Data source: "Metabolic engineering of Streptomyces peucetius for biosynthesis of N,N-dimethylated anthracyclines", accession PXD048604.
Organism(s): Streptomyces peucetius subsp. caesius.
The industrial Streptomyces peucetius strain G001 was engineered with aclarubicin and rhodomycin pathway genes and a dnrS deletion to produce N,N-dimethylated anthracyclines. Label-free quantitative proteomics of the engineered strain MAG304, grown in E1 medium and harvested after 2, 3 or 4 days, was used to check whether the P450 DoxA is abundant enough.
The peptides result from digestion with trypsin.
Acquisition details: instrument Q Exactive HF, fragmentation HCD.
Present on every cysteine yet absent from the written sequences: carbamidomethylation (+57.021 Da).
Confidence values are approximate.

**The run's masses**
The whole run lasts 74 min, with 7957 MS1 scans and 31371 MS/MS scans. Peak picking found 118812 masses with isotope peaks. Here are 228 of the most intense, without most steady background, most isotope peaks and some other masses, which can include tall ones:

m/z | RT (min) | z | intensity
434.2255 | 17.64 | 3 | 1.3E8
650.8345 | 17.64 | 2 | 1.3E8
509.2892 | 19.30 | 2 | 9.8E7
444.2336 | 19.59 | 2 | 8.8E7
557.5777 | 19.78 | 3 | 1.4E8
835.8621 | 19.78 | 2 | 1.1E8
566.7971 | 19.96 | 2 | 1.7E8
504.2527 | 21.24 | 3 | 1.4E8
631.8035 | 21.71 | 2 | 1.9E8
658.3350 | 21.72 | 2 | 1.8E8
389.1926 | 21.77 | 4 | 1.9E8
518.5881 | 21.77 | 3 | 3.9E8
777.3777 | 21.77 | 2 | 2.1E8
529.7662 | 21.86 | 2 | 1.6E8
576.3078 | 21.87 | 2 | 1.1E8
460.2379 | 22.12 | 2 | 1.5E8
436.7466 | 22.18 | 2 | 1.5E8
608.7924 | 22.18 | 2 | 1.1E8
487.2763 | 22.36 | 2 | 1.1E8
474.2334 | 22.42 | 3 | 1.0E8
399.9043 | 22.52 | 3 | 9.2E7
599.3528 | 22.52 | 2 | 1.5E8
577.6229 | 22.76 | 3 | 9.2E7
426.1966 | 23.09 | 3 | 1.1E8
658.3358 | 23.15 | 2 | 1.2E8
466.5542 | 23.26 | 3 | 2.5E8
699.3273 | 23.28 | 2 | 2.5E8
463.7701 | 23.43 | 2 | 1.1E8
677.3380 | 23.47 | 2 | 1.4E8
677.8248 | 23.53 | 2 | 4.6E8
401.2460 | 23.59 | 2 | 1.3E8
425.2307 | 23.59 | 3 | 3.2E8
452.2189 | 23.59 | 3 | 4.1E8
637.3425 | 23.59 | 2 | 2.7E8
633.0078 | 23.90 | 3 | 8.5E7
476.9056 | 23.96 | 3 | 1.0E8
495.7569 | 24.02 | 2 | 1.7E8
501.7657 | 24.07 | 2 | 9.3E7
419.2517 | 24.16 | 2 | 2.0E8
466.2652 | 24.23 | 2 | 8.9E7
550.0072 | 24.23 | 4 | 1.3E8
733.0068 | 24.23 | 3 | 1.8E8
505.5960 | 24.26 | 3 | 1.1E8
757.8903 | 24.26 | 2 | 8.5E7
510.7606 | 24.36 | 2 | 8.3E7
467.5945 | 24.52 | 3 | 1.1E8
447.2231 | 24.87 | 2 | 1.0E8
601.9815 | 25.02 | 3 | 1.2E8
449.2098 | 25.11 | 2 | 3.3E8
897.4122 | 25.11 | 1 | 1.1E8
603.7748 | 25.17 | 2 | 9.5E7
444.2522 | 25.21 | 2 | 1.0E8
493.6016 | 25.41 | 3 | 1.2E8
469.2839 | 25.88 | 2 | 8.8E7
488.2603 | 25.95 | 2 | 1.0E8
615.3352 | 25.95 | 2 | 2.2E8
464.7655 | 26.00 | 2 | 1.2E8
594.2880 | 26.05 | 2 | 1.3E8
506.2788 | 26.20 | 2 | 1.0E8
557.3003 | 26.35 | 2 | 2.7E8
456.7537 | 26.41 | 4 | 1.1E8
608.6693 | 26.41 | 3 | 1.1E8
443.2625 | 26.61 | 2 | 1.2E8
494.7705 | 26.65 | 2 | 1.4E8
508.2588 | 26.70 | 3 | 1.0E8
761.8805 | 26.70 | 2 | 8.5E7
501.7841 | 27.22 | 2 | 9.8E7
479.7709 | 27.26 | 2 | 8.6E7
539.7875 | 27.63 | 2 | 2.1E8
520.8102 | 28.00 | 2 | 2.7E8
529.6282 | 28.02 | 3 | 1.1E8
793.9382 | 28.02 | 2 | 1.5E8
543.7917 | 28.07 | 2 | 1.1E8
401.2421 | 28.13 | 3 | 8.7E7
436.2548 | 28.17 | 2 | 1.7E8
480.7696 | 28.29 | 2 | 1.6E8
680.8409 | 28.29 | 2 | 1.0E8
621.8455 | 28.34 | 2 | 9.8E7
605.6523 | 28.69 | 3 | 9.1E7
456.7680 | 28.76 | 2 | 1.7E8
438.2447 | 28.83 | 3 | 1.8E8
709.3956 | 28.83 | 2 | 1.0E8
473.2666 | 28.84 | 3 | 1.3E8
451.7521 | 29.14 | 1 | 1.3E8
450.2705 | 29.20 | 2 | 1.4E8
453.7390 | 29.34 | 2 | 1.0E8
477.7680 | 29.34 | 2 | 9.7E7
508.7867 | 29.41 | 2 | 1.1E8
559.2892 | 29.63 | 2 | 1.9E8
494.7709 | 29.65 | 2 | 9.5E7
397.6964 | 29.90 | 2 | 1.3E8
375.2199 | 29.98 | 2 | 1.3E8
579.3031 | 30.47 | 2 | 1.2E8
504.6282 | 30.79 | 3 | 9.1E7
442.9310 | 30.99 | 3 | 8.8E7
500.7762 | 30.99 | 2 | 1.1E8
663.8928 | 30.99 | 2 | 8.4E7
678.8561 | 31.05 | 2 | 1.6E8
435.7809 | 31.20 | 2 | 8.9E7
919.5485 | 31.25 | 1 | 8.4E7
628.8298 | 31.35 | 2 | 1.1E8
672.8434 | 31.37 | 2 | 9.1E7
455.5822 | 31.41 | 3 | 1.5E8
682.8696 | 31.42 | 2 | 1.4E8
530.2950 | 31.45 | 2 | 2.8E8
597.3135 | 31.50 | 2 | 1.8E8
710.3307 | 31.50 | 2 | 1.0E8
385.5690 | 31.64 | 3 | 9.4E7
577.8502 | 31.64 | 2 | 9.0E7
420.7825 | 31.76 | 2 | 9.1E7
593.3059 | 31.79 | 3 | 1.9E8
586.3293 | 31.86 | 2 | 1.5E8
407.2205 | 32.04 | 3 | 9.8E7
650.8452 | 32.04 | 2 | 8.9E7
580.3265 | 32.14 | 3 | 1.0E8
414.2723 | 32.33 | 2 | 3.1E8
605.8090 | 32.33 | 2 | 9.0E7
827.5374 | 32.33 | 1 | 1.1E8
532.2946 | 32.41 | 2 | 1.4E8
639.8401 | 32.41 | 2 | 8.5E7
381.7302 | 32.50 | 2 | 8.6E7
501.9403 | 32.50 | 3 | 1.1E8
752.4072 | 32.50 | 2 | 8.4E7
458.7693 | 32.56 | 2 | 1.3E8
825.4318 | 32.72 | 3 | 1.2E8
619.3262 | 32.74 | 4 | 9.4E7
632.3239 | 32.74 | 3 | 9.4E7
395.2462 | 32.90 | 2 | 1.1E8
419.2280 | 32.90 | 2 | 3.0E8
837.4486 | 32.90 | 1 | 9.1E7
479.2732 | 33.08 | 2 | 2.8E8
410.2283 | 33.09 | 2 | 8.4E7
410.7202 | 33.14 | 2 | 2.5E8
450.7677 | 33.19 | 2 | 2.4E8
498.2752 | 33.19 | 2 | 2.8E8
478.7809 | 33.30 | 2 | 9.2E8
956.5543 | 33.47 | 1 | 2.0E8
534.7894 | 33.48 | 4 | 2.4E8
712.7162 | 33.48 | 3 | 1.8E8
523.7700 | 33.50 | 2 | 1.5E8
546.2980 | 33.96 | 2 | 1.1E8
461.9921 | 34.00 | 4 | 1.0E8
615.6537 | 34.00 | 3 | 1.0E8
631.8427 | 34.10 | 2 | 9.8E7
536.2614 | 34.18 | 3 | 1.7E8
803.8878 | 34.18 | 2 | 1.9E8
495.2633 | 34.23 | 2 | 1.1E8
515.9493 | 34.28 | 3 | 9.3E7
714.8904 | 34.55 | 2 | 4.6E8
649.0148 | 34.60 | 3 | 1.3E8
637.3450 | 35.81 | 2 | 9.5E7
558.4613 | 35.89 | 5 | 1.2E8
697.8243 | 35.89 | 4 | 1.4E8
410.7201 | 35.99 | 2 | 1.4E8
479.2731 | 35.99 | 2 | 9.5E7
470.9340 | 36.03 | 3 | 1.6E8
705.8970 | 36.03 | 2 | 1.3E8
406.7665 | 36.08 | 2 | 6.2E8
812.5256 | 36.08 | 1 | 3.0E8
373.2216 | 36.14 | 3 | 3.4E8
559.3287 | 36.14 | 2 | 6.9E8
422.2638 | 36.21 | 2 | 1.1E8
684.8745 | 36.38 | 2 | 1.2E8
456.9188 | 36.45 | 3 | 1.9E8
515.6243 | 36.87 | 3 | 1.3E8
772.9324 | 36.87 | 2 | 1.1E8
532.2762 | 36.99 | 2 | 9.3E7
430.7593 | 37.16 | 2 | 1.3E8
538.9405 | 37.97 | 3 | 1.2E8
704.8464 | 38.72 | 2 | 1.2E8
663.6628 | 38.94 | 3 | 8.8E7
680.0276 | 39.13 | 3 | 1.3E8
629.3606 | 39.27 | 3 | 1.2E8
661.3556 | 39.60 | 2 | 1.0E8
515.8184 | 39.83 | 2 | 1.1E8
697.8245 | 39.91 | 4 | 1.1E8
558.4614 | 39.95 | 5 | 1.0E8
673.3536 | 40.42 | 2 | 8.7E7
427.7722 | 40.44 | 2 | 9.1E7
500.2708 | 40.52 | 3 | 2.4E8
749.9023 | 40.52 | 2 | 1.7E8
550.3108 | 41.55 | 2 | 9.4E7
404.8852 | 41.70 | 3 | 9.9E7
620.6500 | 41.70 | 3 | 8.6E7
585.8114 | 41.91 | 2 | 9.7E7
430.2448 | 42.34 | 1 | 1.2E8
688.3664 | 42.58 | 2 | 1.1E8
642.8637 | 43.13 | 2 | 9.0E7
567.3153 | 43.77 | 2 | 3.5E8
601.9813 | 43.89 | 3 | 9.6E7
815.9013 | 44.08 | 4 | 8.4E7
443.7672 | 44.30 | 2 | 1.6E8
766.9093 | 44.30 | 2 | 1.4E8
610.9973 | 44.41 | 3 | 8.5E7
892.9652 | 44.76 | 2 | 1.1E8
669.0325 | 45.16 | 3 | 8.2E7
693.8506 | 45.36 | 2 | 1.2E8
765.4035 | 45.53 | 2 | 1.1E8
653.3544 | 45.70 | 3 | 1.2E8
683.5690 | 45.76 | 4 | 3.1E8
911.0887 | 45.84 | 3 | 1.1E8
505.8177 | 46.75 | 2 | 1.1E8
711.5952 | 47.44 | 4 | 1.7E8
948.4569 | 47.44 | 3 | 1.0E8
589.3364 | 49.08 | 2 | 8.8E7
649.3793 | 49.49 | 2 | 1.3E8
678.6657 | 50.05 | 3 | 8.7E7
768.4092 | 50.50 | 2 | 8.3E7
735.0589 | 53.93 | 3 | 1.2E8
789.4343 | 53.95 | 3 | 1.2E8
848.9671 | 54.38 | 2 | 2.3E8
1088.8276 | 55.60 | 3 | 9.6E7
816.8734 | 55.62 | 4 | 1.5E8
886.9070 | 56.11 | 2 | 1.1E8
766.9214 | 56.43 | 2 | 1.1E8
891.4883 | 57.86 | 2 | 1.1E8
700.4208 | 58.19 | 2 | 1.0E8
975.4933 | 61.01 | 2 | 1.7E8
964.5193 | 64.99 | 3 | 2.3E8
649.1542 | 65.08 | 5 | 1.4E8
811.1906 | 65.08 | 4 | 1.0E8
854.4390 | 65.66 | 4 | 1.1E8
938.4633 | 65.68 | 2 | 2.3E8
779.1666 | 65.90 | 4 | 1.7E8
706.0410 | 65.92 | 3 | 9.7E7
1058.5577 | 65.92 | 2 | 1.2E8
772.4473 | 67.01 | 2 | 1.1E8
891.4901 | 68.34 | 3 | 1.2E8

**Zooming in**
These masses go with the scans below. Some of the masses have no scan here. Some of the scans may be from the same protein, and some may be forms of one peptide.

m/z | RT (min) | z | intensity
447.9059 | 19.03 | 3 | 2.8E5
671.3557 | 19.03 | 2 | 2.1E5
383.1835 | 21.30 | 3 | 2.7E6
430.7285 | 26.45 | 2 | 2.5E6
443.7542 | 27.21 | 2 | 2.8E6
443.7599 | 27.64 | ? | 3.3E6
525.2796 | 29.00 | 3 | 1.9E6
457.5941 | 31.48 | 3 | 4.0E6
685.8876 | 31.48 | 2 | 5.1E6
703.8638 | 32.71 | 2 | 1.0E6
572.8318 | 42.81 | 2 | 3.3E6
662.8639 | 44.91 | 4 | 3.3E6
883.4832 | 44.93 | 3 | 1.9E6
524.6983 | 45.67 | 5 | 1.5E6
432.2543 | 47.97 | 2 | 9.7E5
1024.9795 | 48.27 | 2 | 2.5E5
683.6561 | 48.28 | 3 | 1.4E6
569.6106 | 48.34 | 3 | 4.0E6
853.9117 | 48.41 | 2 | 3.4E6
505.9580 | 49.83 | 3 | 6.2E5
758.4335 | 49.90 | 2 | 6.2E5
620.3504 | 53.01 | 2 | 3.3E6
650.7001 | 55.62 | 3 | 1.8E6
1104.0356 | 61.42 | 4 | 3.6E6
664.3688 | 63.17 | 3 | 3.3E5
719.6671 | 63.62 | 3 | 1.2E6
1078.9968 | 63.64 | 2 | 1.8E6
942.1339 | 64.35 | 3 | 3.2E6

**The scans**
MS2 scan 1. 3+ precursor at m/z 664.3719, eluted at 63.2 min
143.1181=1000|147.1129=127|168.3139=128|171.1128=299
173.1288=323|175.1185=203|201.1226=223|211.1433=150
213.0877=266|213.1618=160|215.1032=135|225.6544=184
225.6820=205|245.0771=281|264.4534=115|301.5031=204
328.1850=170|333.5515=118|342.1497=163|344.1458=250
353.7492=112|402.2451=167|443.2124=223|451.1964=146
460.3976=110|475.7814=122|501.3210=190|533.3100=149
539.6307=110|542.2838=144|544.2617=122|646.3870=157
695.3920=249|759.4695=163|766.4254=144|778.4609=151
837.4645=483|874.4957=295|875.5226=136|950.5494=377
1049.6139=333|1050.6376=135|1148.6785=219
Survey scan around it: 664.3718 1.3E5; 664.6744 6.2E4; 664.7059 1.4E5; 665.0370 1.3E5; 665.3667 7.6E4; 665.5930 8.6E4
What each peak is: [(143.1181, "a(2)+"), (171.1128, "b(2)+"), (173.1288, "int. TV-CO"), (175.1185, "y(1)+"), (201.1226, "int. TV"), (215.1032, "int. VD"), (245.0771, "int. DE"), (328.1850, "int. EVV"), (344.1458, "int. VDE"), (402.2451, "y(3)+"), (443.2124, "int. VDEV"), (475.7814, "y(9)++"), (501.3210, "y(4)+"), (695.3920, "y(6)+"), (766.4254, "y(7)+"), (837.4645, "y(8)+"), (950.5494, "y(9)+"), (1049.6139, "y(10)+"), (1148.6785, "y(11)+")]
Assignment: GLETVDEVVVLAAGHVVQR
Confidence in the match: 99%

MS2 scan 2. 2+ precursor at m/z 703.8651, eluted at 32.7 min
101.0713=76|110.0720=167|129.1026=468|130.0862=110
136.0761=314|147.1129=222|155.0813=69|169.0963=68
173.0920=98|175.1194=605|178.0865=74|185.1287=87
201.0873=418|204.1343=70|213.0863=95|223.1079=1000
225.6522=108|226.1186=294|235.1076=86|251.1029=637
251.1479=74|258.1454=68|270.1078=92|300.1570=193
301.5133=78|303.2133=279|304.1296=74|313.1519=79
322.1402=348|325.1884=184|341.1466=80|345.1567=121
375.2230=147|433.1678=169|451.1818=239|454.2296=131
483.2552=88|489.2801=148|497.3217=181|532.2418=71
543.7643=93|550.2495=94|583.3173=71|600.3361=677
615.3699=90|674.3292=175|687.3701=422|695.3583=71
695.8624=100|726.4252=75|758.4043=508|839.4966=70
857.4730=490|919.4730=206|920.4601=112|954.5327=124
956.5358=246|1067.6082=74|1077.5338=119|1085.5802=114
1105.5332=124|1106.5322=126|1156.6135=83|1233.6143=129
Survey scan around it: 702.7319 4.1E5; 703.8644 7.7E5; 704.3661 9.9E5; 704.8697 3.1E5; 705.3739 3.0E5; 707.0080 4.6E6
What each peak is: [(101.0713, "imm(Q)"), (129.1026, "y(1)-H2O+"), (130.0862, "y(1)-NH3+"), (136.0761, "imm(Y)"), (147.1129, "y(1)+"), (173.0920, "int. AE-CO"), (201.0873, "int. AE"), (223.1079, "a(2)+"), (226.1186, "int. PQ"), (235.1076, "int. YA"), (251.1029, "b(2)+"), (258.1454, "y(2)-H2O+"), (300.1570, "int. AEV"), (304.1296, "b(3)-H2O+"), (313.1519, "int. SPQ"), (322.1402, "b(3)+"), (325.1884, "int. PQV"), (375.2230, "y(3)+"), (433.1678, "b(4)-H2O+"), (451.1818, "b(4)+"), (454.2296, "int. PQVE"), (532.2418, "b(5)-H2O+"), (550.2495, "b(5)+"), (600.3361, "y(5)+"), (687.3701, "y(6)+"), (758.4043, "y(7)+"), (857.4730, "y(8)+"), (956.5358, "y(9)+"), (1085.5802, "y(10)+"), (1156.6135, "y(11)+")]
Assignment: SYAEVVASPQVEK
Confidence in the match: 99%

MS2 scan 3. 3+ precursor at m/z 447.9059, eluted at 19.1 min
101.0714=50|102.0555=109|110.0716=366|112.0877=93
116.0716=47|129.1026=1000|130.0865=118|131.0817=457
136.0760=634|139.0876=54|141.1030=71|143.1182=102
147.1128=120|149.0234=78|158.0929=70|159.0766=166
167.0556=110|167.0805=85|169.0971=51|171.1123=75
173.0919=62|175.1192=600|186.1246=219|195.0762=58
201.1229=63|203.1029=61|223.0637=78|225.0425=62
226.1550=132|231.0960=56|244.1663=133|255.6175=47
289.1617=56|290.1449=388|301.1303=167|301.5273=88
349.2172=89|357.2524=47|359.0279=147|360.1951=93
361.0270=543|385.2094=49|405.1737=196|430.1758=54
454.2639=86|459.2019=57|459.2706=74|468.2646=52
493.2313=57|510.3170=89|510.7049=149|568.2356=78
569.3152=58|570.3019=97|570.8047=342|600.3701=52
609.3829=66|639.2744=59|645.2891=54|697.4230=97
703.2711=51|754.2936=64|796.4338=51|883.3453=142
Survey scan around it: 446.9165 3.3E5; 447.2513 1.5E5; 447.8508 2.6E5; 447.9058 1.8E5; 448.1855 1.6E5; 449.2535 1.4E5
What each peak is: [(129.1026, "y(1)-H2O+"), (130.0865, "y(1)-NH3+"), (147.1128, "y(1)+"), (226.1550, "y(2)-H2O+"), (244.1663, "y(2)+"), (349.2172, "y(6)++"), (357.2524, "y(3)+"), (454.2639, "y(4)-H2O+"), (493.2313, "b(10)++"), (600.3701, "y(5)+"), (645.2891, "b(7)+"), (697.4230, "y(6)+")]
Assignment: DGKDGTAPKDLPK
Confidence in the match: 85%
Likely co-fragmented peptide: SAYHEDAYDDR/3 at m/z 447.85, with b(2)+ 159.0766, y(1)+ 175.1192, y(2)+ 290.1449, y(3)+ 405.1737, b(4)+ 459.2019, y(4)+ 568.2356, y(5)+ 639.2744, b(6)+ 703.2711, y(7)+ 883.3453

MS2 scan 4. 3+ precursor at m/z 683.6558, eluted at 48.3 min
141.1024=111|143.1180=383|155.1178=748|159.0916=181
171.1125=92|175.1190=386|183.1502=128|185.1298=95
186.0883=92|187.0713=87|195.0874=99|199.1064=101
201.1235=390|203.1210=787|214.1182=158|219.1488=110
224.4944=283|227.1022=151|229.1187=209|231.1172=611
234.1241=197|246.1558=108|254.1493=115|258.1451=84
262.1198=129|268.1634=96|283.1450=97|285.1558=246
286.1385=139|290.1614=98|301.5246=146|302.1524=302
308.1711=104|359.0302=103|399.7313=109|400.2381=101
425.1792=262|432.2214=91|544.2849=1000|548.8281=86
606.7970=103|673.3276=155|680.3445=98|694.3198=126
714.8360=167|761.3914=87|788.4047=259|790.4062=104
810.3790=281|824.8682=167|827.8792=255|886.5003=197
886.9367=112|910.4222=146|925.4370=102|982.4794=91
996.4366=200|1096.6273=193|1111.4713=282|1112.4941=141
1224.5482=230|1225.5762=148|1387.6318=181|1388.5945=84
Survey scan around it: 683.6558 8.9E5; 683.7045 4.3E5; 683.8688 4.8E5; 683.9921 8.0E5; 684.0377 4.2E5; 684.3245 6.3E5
What each peak is: [(175.1190, "y(1)+"), (203.1210, "a(2)+"), (231.1172, "b(2)+"), (285.1558, "int. AVN"), (302.1524, "b(3)+"), (425.1792, "int. NFY"), (432.2214, "int. AVNF"), (544.2849, "y(6)+"), (673.3276, "y(7)+"), (694.3198, "y(13)++"), (810.3790, "y(8)+"), (824.8682, "y(15)++"), (996.4366, "y(10)+"), (1111.4713, "y(11)+"), (1224.5482, "y(12)+"), (1387.6318, "y(13)+")]
Assignment: VMAVNFYLDADHEPGTGGR
Confidence in the match: 99%

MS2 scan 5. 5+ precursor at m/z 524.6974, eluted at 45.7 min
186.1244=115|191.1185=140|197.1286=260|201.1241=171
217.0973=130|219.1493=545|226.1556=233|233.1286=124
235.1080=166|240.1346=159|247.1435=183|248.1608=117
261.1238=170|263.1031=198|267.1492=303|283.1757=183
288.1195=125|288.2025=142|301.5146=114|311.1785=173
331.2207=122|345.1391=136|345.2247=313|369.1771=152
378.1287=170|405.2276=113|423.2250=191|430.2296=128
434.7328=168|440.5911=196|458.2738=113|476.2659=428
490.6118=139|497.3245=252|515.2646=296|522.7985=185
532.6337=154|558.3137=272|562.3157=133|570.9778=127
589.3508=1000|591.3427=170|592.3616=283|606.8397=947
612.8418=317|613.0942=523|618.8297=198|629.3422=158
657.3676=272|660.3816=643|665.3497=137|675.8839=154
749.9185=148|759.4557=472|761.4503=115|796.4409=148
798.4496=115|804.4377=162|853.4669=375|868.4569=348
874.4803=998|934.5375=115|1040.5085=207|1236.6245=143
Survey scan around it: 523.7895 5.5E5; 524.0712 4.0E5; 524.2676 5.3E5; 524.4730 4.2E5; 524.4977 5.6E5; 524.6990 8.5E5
What each peak is: [(331.2207, "y(2)+"), (458.2738, "y(8)++"), (522.7985, "y(9)++"), (532.6337, "y(15)+++"), (558.3137, "y(10)++"), (606.8397, "y(11)++"), (657.3676, "y(12)++"), (749.9185, "y(14)++"), (798.4496, "y(15)++")]
Assignment: AVPGRPLAFGGPGKTPAEISAALERR as its M+1 isotope
Confidence in the match: 90%

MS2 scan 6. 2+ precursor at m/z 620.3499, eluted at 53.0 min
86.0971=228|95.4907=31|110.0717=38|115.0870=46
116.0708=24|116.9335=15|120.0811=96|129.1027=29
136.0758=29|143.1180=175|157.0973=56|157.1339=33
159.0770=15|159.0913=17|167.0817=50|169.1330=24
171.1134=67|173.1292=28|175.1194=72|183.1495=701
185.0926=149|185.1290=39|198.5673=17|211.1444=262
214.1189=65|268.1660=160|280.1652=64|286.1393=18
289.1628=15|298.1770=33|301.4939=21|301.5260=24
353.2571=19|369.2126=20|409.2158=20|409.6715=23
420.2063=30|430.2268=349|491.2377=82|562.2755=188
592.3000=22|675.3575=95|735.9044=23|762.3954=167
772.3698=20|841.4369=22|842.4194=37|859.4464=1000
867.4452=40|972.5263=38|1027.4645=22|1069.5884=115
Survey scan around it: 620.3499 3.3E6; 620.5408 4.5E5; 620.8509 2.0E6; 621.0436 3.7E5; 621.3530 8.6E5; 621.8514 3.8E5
What each peak is: [(86.0971, "imm(L/I)"), (143.1180, "a(2)+"), (157.0973, "int. PS-CO"), (157.1339, "int. IA-CO"), (167.0817, "int. PS-H2O"), (171.1134, "b(2)+"), (175.1194, "y(1)+"), (183.1495, "int. IP-CO"), (185.0926, "int. PS"), (185.1290, "int. IA"), (211.1444, "int. IP"), (268.1660, "b(3)+"), (280.1652, "int. LPS-H2O"), (289.1628, "y(2)+"), (298.1770, "int. LPS"), (369.2126, "int. PSIA"), (420.2063, "y(3)+"), (430.2268, "y(8)++"), (491.2377, "y(4)+"), (562.2755, "y(5)+"), (675.3575, "y(6)+"), (762.3954, "y(7)+"), (841.4369, "y(8)-H2O+"), (842.4194, "y(8)-NH3+"), (859.4464, "y(8)+"), (972.5263, "y(9)+"), (1069.5884, "y(10)+")]
Assignment: GIPLPSIAAMNR
Confidence in the match: 99%
Protein: Succinate dehydrogenase/fumarate reductase iron-sulfur subunit (OGH68_33755, A0ABY6IIG3)

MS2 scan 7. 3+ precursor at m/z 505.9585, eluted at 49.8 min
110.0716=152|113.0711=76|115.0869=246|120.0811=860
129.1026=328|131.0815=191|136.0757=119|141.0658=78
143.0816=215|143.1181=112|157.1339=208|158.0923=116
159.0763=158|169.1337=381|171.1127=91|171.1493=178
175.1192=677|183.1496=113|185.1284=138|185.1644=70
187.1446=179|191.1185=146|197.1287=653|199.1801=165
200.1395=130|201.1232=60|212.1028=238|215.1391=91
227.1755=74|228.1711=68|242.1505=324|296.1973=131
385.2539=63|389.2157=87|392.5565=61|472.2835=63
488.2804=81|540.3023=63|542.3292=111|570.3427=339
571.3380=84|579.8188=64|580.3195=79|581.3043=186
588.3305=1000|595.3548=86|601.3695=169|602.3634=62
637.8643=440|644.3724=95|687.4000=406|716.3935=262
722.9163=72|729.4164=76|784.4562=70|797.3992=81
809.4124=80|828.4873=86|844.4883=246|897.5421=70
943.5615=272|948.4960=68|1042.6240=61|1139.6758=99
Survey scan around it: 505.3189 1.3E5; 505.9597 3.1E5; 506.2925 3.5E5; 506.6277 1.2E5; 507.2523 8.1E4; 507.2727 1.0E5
What each peak is: [(120.0811, "imm(F)"), (131.0815, "a(2)+"), (141.0658, "b(2)-H2O+"), (158.0923, "y(1)-NH3+"), (159.0763, "b(2)+"), (175.1192, "y(1)+"), (212.1028, "b(3)-H2O+"), (296.1973, "int. PVV"), (389.2157, "y(3)+"), (472.2835, "y(8)++"), (488.2804, "y(4)+"), (570.3427, "y(10)++"), (601.3695, "y(5)+"), (716.3935, "y(6)+"), (722.9163, "y(13)++"), (844.4883, "y(7)+"), (943.5615, "y(8)+"), (1042.6240, "y(9)+"), (1139.6758, "y(10)+")]
Assignment: ASAFPVVKDLVVDR
Confidence in the match: 99%
Protein: Succinate dehydrogenase/fumarate reductase iron-sulfur subunit (OGH68_33755, A0ABY6IIG3)

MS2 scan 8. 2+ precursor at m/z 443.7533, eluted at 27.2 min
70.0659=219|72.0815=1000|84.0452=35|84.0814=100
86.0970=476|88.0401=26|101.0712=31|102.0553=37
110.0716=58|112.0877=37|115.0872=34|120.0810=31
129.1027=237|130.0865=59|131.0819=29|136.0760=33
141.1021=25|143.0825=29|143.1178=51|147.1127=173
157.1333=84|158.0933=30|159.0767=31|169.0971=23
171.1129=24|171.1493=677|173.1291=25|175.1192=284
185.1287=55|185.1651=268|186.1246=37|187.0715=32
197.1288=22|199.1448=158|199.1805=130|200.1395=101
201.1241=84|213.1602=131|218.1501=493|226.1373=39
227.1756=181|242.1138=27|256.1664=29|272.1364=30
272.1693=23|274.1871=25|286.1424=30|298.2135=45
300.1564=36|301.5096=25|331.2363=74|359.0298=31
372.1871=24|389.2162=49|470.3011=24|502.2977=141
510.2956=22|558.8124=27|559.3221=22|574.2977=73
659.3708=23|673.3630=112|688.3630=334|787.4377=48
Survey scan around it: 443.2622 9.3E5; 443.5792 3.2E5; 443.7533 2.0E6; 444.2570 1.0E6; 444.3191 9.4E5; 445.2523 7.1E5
What each peak is: [(72.0815, "imm(V)"), (84.0452, "imm(E-H2O)"), (86.0970, "imm(L/I)"), (88.0401, "imm(D)"), (102.0553, "imm(E)"), (112.0877, "imm(R-NH3)"), (158.0933, "y(1)-NH3+"), (159.0767, "int. GE-CO"), (171.1493, "a(2)+"), (175.1192, "y(1)+"), (185.1651, "int. IV-CO"), (187.0715, "int. GE"), (199.1448, "b(2)+"), (213.1602, "int. IV"), (256.1664, "b(3)+"), (272.1364, "y(2)-H2O+"), (286.1424, "int. VGE"), (300.1564, "int. GEI"), (372.1871, "y(3)-NH3+"), (389.2162, "y(3)+"), (502.2977, "y(4)+"), (688.3630, "y(6)+"), (787.4377, "y(7)+")]
Assignment: VVGEIVDR
Confidence in the match: 99%
Protein: phosphoserine phosphatase (serB, A0ABY6I331)

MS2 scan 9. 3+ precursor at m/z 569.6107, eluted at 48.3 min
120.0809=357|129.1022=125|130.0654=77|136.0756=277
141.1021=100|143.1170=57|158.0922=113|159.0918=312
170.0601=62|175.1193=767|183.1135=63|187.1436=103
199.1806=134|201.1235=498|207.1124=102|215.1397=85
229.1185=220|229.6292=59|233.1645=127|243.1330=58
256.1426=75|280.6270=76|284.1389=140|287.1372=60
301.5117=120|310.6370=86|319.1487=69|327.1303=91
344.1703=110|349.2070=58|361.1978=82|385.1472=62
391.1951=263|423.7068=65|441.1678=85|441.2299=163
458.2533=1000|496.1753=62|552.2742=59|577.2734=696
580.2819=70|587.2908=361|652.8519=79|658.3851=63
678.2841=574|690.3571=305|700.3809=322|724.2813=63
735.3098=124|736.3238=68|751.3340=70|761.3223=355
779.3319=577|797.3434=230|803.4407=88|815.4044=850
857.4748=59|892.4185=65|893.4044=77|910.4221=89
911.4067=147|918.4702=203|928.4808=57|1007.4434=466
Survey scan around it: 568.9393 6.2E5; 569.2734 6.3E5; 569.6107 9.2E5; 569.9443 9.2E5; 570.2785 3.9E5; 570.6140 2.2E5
What each peak is: [(120.0809, "imm(F)"), (158.0922, "y(1)-NH3+"), (159.0918, "imm(W)"), (175.1193, "y(1)+"), (187.1436, "int. TI-CO"), (201.1235, "int. ID-CO"), (207.1124, "a(2)+"), (215.1397, "int. TI"), (229.1185, "int. ID"), (229.6292, "y(3)++"), (243.1330, "int. VE[Methyl]"), (256.1426, "int. PW-CO"), (284.1389, "int. PW"), (344.1703, "y(2)-NH3+"), (361.1978, "y(2)+"), (458.2533, "y(3)+"), (678.2841, "b(6)+"), (700.3809, "y(5)+"), (751.3340, "a(7)+"), (761.3223, "b(7)-H2O+"), (779.3319, "b(7)+"), (815.4044, "y(6)+"), (892.4185, "b(8)+"), (928.4808, "y(7)+"), (1007.4434, "b(9)+")]
Assignment: SFRDGDTIDVE[Methyl]PWR
Confidence in the match: 50%
Protein: Succinate dehydrogenase/fumarate reductase iron-sulfur subunit (OGH68_33755, A0ABY6IIG3), if the peptide is right

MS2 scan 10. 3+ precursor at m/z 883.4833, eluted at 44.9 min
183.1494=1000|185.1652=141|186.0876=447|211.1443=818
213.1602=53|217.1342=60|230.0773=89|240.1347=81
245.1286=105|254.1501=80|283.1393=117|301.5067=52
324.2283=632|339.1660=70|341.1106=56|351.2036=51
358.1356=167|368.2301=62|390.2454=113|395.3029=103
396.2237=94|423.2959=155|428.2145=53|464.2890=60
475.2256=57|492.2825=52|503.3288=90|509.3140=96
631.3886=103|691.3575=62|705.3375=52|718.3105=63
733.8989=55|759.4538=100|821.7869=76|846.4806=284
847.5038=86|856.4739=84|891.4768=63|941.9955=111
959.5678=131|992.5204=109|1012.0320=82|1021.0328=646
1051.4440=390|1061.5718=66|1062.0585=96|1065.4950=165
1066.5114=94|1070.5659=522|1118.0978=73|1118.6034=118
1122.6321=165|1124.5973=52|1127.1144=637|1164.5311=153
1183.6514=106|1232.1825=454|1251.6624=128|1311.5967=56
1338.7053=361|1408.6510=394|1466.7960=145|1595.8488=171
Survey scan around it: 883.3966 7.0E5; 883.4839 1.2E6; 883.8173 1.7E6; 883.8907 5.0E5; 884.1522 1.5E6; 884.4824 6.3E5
What each peak is: [(183.1494, "int. PI-CO"), (185.1652, "int. LV-CO"), (186.0876, "b(2)+"), (211.1443, "int. PI"), (213.1602, "int. LV"), (283.1393, "b(3)+"), (324.2283, "int. PIL"), (368.2301, "a(4)+"), (390.2454, "y(3)+"), (396.2237, "b(4)+"), (423.2959, "int. PILV"), (492.2825, "b(5)-NH3+"), (503.3288, "y(4)+"), (509.3140, "b(5)+"), (631.3886, "y(5)+"), (733.8989, "y(12)++"), (759.4538, "y(6)+"), (821.7869, "y(22)+++"), (846.4806, "y(7)+"), (891.4768, "y(15)++"), (941.9955, "y(16)++"), (959.5678, "y(8)+"), (992.5204, "y(17)++"), (1012.0320, "y(18)-H2O++"), (1021.0328, "y(18)++"), (1061.5718, "y(19)-H2O++"), (1062.0585, "y(19)-NH3++"), (1070.5659, "y(19)++"), (1118.0978, "y(20)-H2O++"), (1118.6034, "y(20)-NH3++"), (1122.6321, "y(9)+"), (1127.1144, "y(20)++"), (1183.6514, "y(21)++"), (1232.1825, "y(22)++"), (1251.6624, "y(10)+"), (1338.7053, "y(11)+"), (1466.7960, "y(12)+"), (1595.8488, "y(13)+")]
Assignment: GQPILVGTTSVEKSEYLSQQLSKR
Confidence in the match: 99%

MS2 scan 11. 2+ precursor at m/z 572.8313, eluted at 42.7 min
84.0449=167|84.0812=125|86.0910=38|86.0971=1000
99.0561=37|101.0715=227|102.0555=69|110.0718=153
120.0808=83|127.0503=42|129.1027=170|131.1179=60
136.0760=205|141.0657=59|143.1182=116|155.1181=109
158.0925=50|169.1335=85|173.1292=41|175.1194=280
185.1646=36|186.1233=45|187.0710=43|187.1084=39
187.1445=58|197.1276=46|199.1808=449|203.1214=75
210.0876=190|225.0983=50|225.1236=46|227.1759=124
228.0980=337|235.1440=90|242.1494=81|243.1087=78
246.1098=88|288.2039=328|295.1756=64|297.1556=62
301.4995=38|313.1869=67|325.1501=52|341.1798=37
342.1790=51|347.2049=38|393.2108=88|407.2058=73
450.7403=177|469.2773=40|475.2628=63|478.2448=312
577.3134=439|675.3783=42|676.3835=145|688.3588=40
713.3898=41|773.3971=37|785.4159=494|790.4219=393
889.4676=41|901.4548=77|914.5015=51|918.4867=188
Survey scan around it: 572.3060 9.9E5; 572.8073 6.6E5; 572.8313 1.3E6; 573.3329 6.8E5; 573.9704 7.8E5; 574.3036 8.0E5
What each peak is: [(84.0449, "imm(Q-NH3)"), (86.0971, "imm(L/I)"), (101.0715, "imm(Q)"), (158.0925, "y(1)-NH3+"), (175.1194, "y(1)+"), (199.1808, "a(2)+"), (227.1759, "b(2)+"), (242.1494, "int. LQ"), (243.1087, "int. QN"), (313.1869, "int. NVV"), (342.1790, "int. QNV"), (407.2058, "y(3)+"), (450.7403, "y(8)-H2O++"), (469.2773, "b(4)+"), (478.2448, "y(4)+"), (577.3134, "y(5)+"), (676.3835, "y(6)+"), (773.3971, "y(7)-NH3+"), (790.4219, "y(7)+"), (901.4548, "y(8)-NH3+"), (918.4867, "y(8)+")]
Assignment: LLQNVVATMR
Confidence in the match: 99%

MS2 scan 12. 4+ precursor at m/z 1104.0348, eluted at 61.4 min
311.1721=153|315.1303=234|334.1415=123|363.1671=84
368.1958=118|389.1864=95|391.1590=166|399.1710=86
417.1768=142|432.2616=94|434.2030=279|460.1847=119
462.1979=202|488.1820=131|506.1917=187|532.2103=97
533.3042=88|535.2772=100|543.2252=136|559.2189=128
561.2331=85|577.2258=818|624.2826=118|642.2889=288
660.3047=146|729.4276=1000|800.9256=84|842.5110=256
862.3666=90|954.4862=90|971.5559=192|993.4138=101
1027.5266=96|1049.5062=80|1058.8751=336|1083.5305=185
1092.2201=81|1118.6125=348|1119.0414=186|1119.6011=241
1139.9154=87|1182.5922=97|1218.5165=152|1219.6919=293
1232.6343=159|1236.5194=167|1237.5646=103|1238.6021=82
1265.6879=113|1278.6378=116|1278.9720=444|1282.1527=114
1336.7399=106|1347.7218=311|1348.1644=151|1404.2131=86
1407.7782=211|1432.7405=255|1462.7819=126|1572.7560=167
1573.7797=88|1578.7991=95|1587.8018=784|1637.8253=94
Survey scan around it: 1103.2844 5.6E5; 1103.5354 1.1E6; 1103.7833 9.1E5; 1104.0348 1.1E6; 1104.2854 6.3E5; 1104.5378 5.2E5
What each peak is: nothing assigned
Assignment: no peptide assigned

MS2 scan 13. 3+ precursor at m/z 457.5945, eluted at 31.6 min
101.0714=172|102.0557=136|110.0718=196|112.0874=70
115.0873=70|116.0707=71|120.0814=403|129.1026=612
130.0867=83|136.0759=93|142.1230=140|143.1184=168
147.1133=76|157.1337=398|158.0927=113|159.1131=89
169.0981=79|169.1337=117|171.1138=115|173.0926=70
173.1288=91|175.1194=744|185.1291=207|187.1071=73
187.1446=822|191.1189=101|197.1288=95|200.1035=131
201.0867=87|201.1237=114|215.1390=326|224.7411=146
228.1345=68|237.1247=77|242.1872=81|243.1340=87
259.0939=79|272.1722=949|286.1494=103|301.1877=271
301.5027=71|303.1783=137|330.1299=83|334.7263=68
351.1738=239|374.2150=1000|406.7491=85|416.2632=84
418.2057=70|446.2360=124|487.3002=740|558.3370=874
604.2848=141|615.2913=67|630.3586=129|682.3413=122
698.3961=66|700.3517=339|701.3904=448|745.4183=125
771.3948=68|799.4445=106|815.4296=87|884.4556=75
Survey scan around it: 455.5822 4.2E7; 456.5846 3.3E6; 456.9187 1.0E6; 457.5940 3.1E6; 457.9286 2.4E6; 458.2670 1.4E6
What each peak is: [(101.0714, "imm(Q)"), (102.0557, "imm(E)"), (112.0874, "imm(R-NH3)"), (158.0927, "y(1)-NH3+"), (175.1194, "y(1)+"), (242.1872, "b(2)+"), (286.1494, "y(2)-NH3+"), (303.1783, "y(2)+"), (330.1299, "int. AEE"), (374.2150, "y(3)+"), (487.3002, "y(4)+"), (558.3370, "y(5)+"), (682.3413, "b(6)-H2O+"), (700.3517, "b(6)+")]
Assignment: LKAEEEIAIAQR
Confidence in the match: 99%

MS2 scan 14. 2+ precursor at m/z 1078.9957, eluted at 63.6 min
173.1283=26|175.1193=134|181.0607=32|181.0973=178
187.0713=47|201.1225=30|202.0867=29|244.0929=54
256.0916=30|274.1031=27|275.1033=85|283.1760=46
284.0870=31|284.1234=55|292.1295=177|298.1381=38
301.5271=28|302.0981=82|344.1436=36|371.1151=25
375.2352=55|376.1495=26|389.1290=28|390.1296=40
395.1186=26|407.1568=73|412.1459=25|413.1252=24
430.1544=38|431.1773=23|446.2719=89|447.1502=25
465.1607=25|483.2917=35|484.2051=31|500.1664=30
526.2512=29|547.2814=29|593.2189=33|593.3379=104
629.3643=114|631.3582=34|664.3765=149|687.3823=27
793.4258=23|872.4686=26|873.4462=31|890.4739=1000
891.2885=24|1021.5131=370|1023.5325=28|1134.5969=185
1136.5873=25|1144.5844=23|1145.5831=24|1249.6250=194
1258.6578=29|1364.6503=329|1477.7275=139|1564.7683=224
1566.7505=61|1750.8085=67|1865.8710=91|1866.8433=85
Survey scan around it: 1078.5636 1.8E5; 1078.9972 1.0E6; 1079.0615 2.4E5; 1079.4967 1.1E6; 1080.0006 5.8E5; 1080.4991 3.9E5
What each peak is: [(173.1283, "int. SL-CO"), (175.1193, "y(1)+"), (187.0713, "int. GE"), (201.1225, "int. SL"), (244.0929, "int. QD"), (256.0916, "int. GES-H2O"), (274.1031, "int. GES"), (275.1033, "b(2)-NH3+"), (284.0870, "int. DGE-H2O"), (292.1295, "b(2)+"), (298.1381, "int. PEA"), (302.0981, "int. DGE"), (344.1436, "int. LDD"), (375.2352, "y(3)+"), (389.1290, "int. DGES"), (390.1296, "b(3)-NH3+"), (407.1568, "b(3)+"), (430.1544, "int. QDGE"), (431.1773, "int. SLDD"), (446.2719, "y(4)+"), (447.1502, "b(4)-NH3+"), (593.2189, "b(5)+"), (593.3379, "y(5)+"), (664.3765, "y(6)+"), (793.4258, "y(7)+"), (872.4686, "y(8)-H2O+"), (873.4462, "y(8)-NH3+"), (890.4739, "y(8)+"), (1021.5131, "y(9)+"), (1134.5969, "y(10)+"), (1249.6250, "y(11)+"), (1364.6503, "y(12)+"), (1477.7275, "y(13)+"), (1564.7683, "y(14)+"), (1865.8710, "y(17)+")]
Assignment: YQDGESLDDLMPEAFATVR
Confidence in the match: 99%

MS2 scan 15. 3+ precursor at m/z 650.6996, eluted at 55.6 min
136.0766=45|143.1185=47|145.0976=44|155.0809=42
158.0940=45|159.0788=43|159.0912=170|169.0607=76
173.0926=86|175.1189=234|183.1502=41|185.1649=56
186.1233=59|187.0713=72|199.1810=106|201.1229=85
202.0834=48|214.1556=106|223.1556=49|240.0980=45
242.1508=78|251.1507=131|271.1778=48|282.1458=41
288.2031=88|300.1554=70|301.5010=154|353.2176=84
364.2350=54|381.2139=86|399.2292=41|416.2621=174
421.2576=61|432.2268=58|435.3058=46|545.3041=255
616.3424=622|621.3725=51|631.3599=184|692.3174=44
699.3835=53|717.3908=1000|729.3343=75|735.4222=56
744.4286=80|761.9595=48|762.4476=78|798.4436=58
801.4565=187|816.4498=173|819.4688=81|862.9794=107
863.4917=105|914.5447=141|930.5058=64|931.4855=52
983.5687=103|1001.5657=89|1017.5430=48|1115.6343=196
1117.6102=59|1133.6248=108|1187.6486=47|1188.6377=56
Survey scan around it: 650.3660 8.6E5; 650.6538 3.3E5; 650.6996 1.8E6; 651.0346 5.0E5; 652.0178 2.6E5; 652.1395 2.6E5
What each peak is: [(145.0976, "int. TA-CO"), (155.0809, "int. TA-H2O"), (158.0940, "y(1)-NH3+"), (159.0788, "a(2)+"), (169.0607, "b(2)-H2O+"), (173.0926, "int. TA"), (175.1189, "y(1)+"), (187.0713, "b(2)+"), (201.1229, "int. LS"), (202.0834, "int. SN"), (214.1556, "int. QL-CO"), (223.1556, "int. LH-CO"), (242.1508, "int. QL"), (251.1507, "int. LH"), (271.1778, "y(2)-NH3+"), (282.1458, "b(3)-H2O+"), (288.2031, "y(2)+"), (300.1554, "b(3)+"), (364.2350, "int. LHL"), (381.2139, "b(4)-H2O+"), (399.2292, "b(4)+"), (416.2621, "y(3)+"), (421.2576, "int. LHLG"), (545.3041, "y(4)+"), (616.3424, "y(5)+"), (631.3599, "b(6)-H2O+"), (699.3835, "y(6)-H2O+"), (717.3908, "y(6)+"), (744.4286, "b(7)-H2O+"), (762.4476, "b(7)+"), (798.4436, "y(7)-H2O+"), (801.4565, "b(8)-H2O+"), (816.4498, "y(7)+"), (819.4688, "b(8)+"), (914.5447, "b(9)-H2O+"), (930.5058, "y(8)+"), (1001.5657, "b(10)-H2O+"), (1017.5430, "y(9)+"), (1115.6343, "b(11)-H2O+"), (1133.6248, "b(11)+"), (1187.6486, "y(11)+")]
Assignment: EGLVLHLGLSNVTAEQLR as its M+1 isotope
Confidence in the match: 99%

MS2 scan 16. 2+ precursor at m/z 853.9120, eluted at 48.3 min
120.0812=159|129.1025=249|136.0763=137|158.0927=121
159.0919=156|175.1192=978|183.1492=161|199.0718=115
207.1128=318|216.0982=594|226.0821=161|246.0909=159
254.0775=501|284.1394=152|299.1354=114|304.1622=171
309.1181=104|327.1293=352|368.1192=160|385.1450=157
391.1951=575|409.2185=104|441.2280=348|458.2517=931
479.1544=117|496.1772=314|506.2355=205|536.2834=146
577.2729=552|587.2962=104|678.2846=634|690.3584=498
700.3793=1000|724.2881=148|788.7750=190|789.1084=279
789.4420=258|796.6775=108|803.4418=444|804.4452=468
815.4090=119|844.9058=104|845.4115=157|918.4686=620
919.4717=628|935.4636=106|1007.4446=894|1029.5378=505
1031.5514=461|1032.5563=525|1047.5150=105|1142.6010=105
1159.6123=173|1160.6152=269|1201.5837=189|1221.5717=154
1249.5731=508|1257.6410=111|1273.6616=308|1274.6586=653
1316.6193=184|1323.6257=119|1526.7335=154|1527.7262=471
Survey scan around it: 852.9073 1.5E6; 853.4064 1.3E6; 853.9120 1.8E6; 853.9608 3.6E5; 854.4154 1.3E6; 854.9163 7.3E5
What each peak is: [(120.0812, "imm(F)"), (158.0927, "y(1)-NH3+"), (159.0919, "imm(W)"), (175.1192, "y(1)+"), (207.1128, "a(2)+"), (441.2280, "y(3)-NH3+"), (458.2517, "y(3)+"), (506.2355, "b(4)+"), (678.2846, "b(6)+"), (700.3793, "y(5)+"), (815.4090, "y(6)+"), (844.9058, "prec-H2O++"), (845.4115, "prec-H2O++ isotope"), (1007.4446, "b(9)+"), (1029.5378, "y(8)+"), (1201.5837, "y(10)+"), (1221.5717, "a(11)+"), (1249.5731, "b(11)+"), (1316.6193, "y(11)+")]
Assignment: SFRDGDTIDVE[Methyl]PWR
Confidence in the match: 80%
Protein: Succinate dehydrogenase/fumarate reductase iron-sulfur subunit (OGH68_33755, A0ABY6IIG3), if the peptide is right

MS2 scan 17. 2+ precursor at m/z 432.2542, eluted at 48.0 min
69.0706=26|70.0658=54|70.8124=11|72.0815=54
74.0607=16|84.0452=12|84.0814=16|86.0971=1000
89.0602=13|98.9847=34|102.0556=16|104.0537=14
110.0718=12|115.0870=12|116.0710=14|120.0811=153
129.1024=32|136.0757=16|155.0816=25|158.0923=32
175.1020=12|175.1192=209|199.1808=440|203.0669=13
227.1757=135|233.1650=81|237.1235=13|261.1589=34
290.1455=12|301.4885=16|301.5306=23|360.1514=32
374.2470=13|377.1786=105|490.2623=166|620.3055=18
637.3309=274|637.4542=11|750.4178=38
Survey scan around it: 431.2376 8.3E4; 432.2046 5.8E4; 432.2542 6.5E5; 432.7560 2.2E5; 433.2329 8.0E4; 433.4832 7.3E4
What each peak is: [(86.0971, "imm(L/I)"), (120.0811, "imm(F)"), (158.0923, "y(1)-NH3+"), (175.1192, "y(1)+"), (199.1808, "a(2)+"), (203.0669, "int. SD"), (227.1757, "b(2)+"), (233.1650, "int. LF-CO"), (237.1235, "y(4)-NH3++"), (261.1589, "int. LF"), (290.1455, "y(2)+"), (360.1514, "y(3)-NH3+"), (374.2470, "b(3)+"), (377.1786, "y(3)+"), (490.2623, "y(4)+"), (620.3055, "y(5)-NH3+"), (637.3309, "y(5)+"), (750.4178, "y(6)+")]
Assignment: ILFLSDR
Confidence in the match: 99%

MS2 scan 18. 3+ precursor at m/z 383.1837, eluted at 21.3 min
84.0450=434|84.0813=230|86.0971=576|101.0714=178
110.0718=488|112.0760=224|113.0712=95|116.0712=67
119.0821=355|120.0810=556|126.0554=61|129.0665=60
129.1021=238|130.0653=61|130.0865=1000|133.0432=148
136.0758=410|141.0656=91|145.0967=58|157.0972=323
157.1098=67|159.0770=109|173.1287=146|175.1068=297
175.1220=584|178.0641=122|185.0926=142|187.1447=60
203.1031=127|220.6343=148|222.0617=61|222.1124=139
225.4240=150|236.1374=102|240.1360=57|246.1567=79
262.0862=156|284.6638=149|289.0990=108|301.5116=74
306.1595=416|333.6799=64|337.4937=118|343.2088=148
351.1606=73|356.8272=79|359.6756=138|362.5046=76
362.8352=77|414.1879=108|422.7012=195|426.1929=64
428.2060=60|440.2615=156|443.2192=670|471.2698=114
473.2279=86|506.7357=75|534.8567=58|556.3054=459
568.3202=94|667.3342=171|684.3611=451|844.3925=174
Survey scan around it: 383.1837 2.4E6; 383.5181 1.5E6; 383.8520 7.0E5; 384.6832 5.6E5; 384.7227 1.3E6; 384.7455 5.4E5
What each peak is: [(84.0450, "imm(Q-NH3)"), (86.0971, "imm(L/I)"), (101.0714, "imm(Q)"), (110.0718, "imm(H)"), (133.0432, "imm(C(cam))"), (157.1098, "y(1)-H2O+"), (175.1068, "a(2)+"), (175.1220, "y(1)+"), (185.0926, "b(2)-H2O+"), (203.1031, "b(2)+"), (222.1124, "y(3)++"), (262.0862, "int. TC"), (289.0990, "int. CQ"), (306.1595, "y(2)+"), (414.1879, "y(6)-NH3++"), (422.7012, "y(6)++"), (426.1929, "y(3)-NH3+"), (443.2192, "y(3)+"), (473.2279, "y(7)++"), (556.3054, "y(4)+"), (667.3342, "y(5)-NH3+"), (684.3611, "y(5)+"), (844.3925, "y(6)+")]
Assignment: TTTCQLHMR
Confidence in the match: 99%
Protein: Succinate dehydrogenase/fumarate reductase iron-sulfur subunit (OGH68_33755, A0ABY6IIG3)

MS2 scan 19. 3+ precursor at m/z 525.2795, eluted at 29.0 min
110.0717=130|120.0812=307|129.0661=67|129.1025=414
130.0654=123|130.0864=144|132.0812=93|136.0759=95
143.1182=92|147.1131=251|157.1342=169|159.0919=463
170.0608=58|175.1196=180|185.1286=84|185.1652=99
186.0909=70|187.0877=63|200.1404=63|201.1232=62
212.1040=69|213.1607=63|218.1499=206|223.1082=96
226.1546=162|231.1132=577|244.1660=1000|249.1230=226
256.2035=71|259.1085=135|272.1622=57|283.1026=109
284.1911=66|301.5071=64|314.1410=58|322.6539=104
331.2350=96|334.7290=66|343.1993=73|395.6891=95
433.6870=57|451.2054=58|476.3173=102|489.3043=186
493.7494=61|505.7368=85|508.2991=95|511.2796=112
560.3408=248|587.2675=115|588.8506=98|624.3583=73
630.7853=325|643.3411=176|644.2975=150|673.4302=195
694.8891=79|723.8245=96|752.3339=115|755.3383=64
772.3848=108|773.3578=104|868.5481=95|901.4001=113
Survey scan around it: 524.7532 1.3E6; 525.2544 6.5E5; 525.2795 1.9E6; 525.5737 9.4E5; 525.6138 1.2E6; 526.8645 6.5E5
What each peak is: nothing assigned
Assignment: unknown

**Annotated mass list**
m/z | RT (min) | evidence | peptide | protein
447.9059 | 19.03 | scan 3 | DGKDGTAPKDLPK | -
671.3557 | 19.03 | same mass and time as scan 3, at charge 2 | DGKDGTAPKDLPK | -
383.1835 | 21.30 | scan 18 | TTTCQLHMR | Succinate dehydrogenase/fumarate reductase iron-sulfur subunit (A0ABY6IIG3)
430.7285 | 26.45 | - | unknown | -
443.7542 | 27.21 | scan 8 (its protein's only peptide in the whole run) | VVGEIVDR | serB (rests on one peptide)
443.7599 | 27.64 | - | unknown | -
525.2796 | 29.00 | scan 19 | unknown | -
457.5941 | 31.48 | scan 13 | LKAEEEIAIAQR | -
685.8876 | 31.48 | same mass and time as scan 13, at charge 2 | LKAEEEIAIAQR | -
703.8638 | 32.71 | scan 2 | SYAEVVASPQVEK | -
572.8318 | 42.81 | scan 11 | LLQNVVATMR | -
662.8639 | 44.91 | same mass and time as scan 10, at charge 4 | GQPILVGTTSVEKSEYLSQQLSKR | -
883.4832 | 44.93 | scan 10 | GQPILVGTTSVEKSEYLSQQLSKR | -
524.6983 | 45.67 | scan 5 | AVPGRPLAFGGPGKTPAEISAALERR as its M+1 isotope | -
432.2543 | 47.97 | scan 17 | ILFLSDR | -
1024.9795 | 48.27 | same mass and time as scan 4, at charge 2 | VMAVNFYLDADHEPGTGGR | -
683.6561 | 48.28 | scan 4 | VMAVNFYLDADHEPGTGGR | -
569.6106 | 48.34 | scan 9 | SFRDGDTIDVE[Methyl]PWR (only a guess) | Succinate dehydrogenase/fumarate reductase iron-sulfur subunit (A0ABY6IIG3), if the peptide is right
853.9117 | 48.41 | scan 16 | SFRDGDTIDVE[Methyl]PWR (uncertain) | Succinate dehydrogenase/fumarate reductase iron-sulfur subunit (A0ABY6IIG3), if the peptide is right
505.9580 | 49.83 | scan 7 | ASAFPVVKDLVVDR | Succinate dehydrogenase/fumarate reductase iron-sulfur subunit (A0ABY6IIG3)
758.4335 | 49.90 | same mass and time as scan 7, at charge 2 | ASAFPVVKDLVVDR | Succinate dehydrogenase/fumarate reductase iron-sulfur subunit (A0ABY6IIG3)
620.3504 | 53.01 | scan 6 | GIPLPSIAAMNR | Succinate dehydrogenase/fumarate reductase iron-sulfur subunit (A0ABY6IIG3)
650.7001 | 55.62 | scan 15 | EGLVLHLGLSNVTAEQLR as its M+1 isotope | -
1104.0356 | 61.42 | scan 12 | unknown | -
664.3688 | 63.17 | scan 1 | GLETVDEVVVLAAGHVVQR | -
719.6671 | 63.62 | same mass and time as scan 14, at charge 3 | YQDGESLDDLMPEAFATVR | -
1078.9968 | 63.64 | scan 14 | YQDGESLDDLMPEAFATVR | -
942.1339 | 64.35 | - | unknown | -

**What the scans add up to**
- Scans 6, 7 and 18: 3 peptides of Succinate dehydrogenase/fumarate reductase iron-sulfur subunit (OGH68_33755, A0ABY6IIG3). These scans cover residues 80-88, 103-116 and 226-237 of its 248 residues. Scans 9 and 16 may belong here too.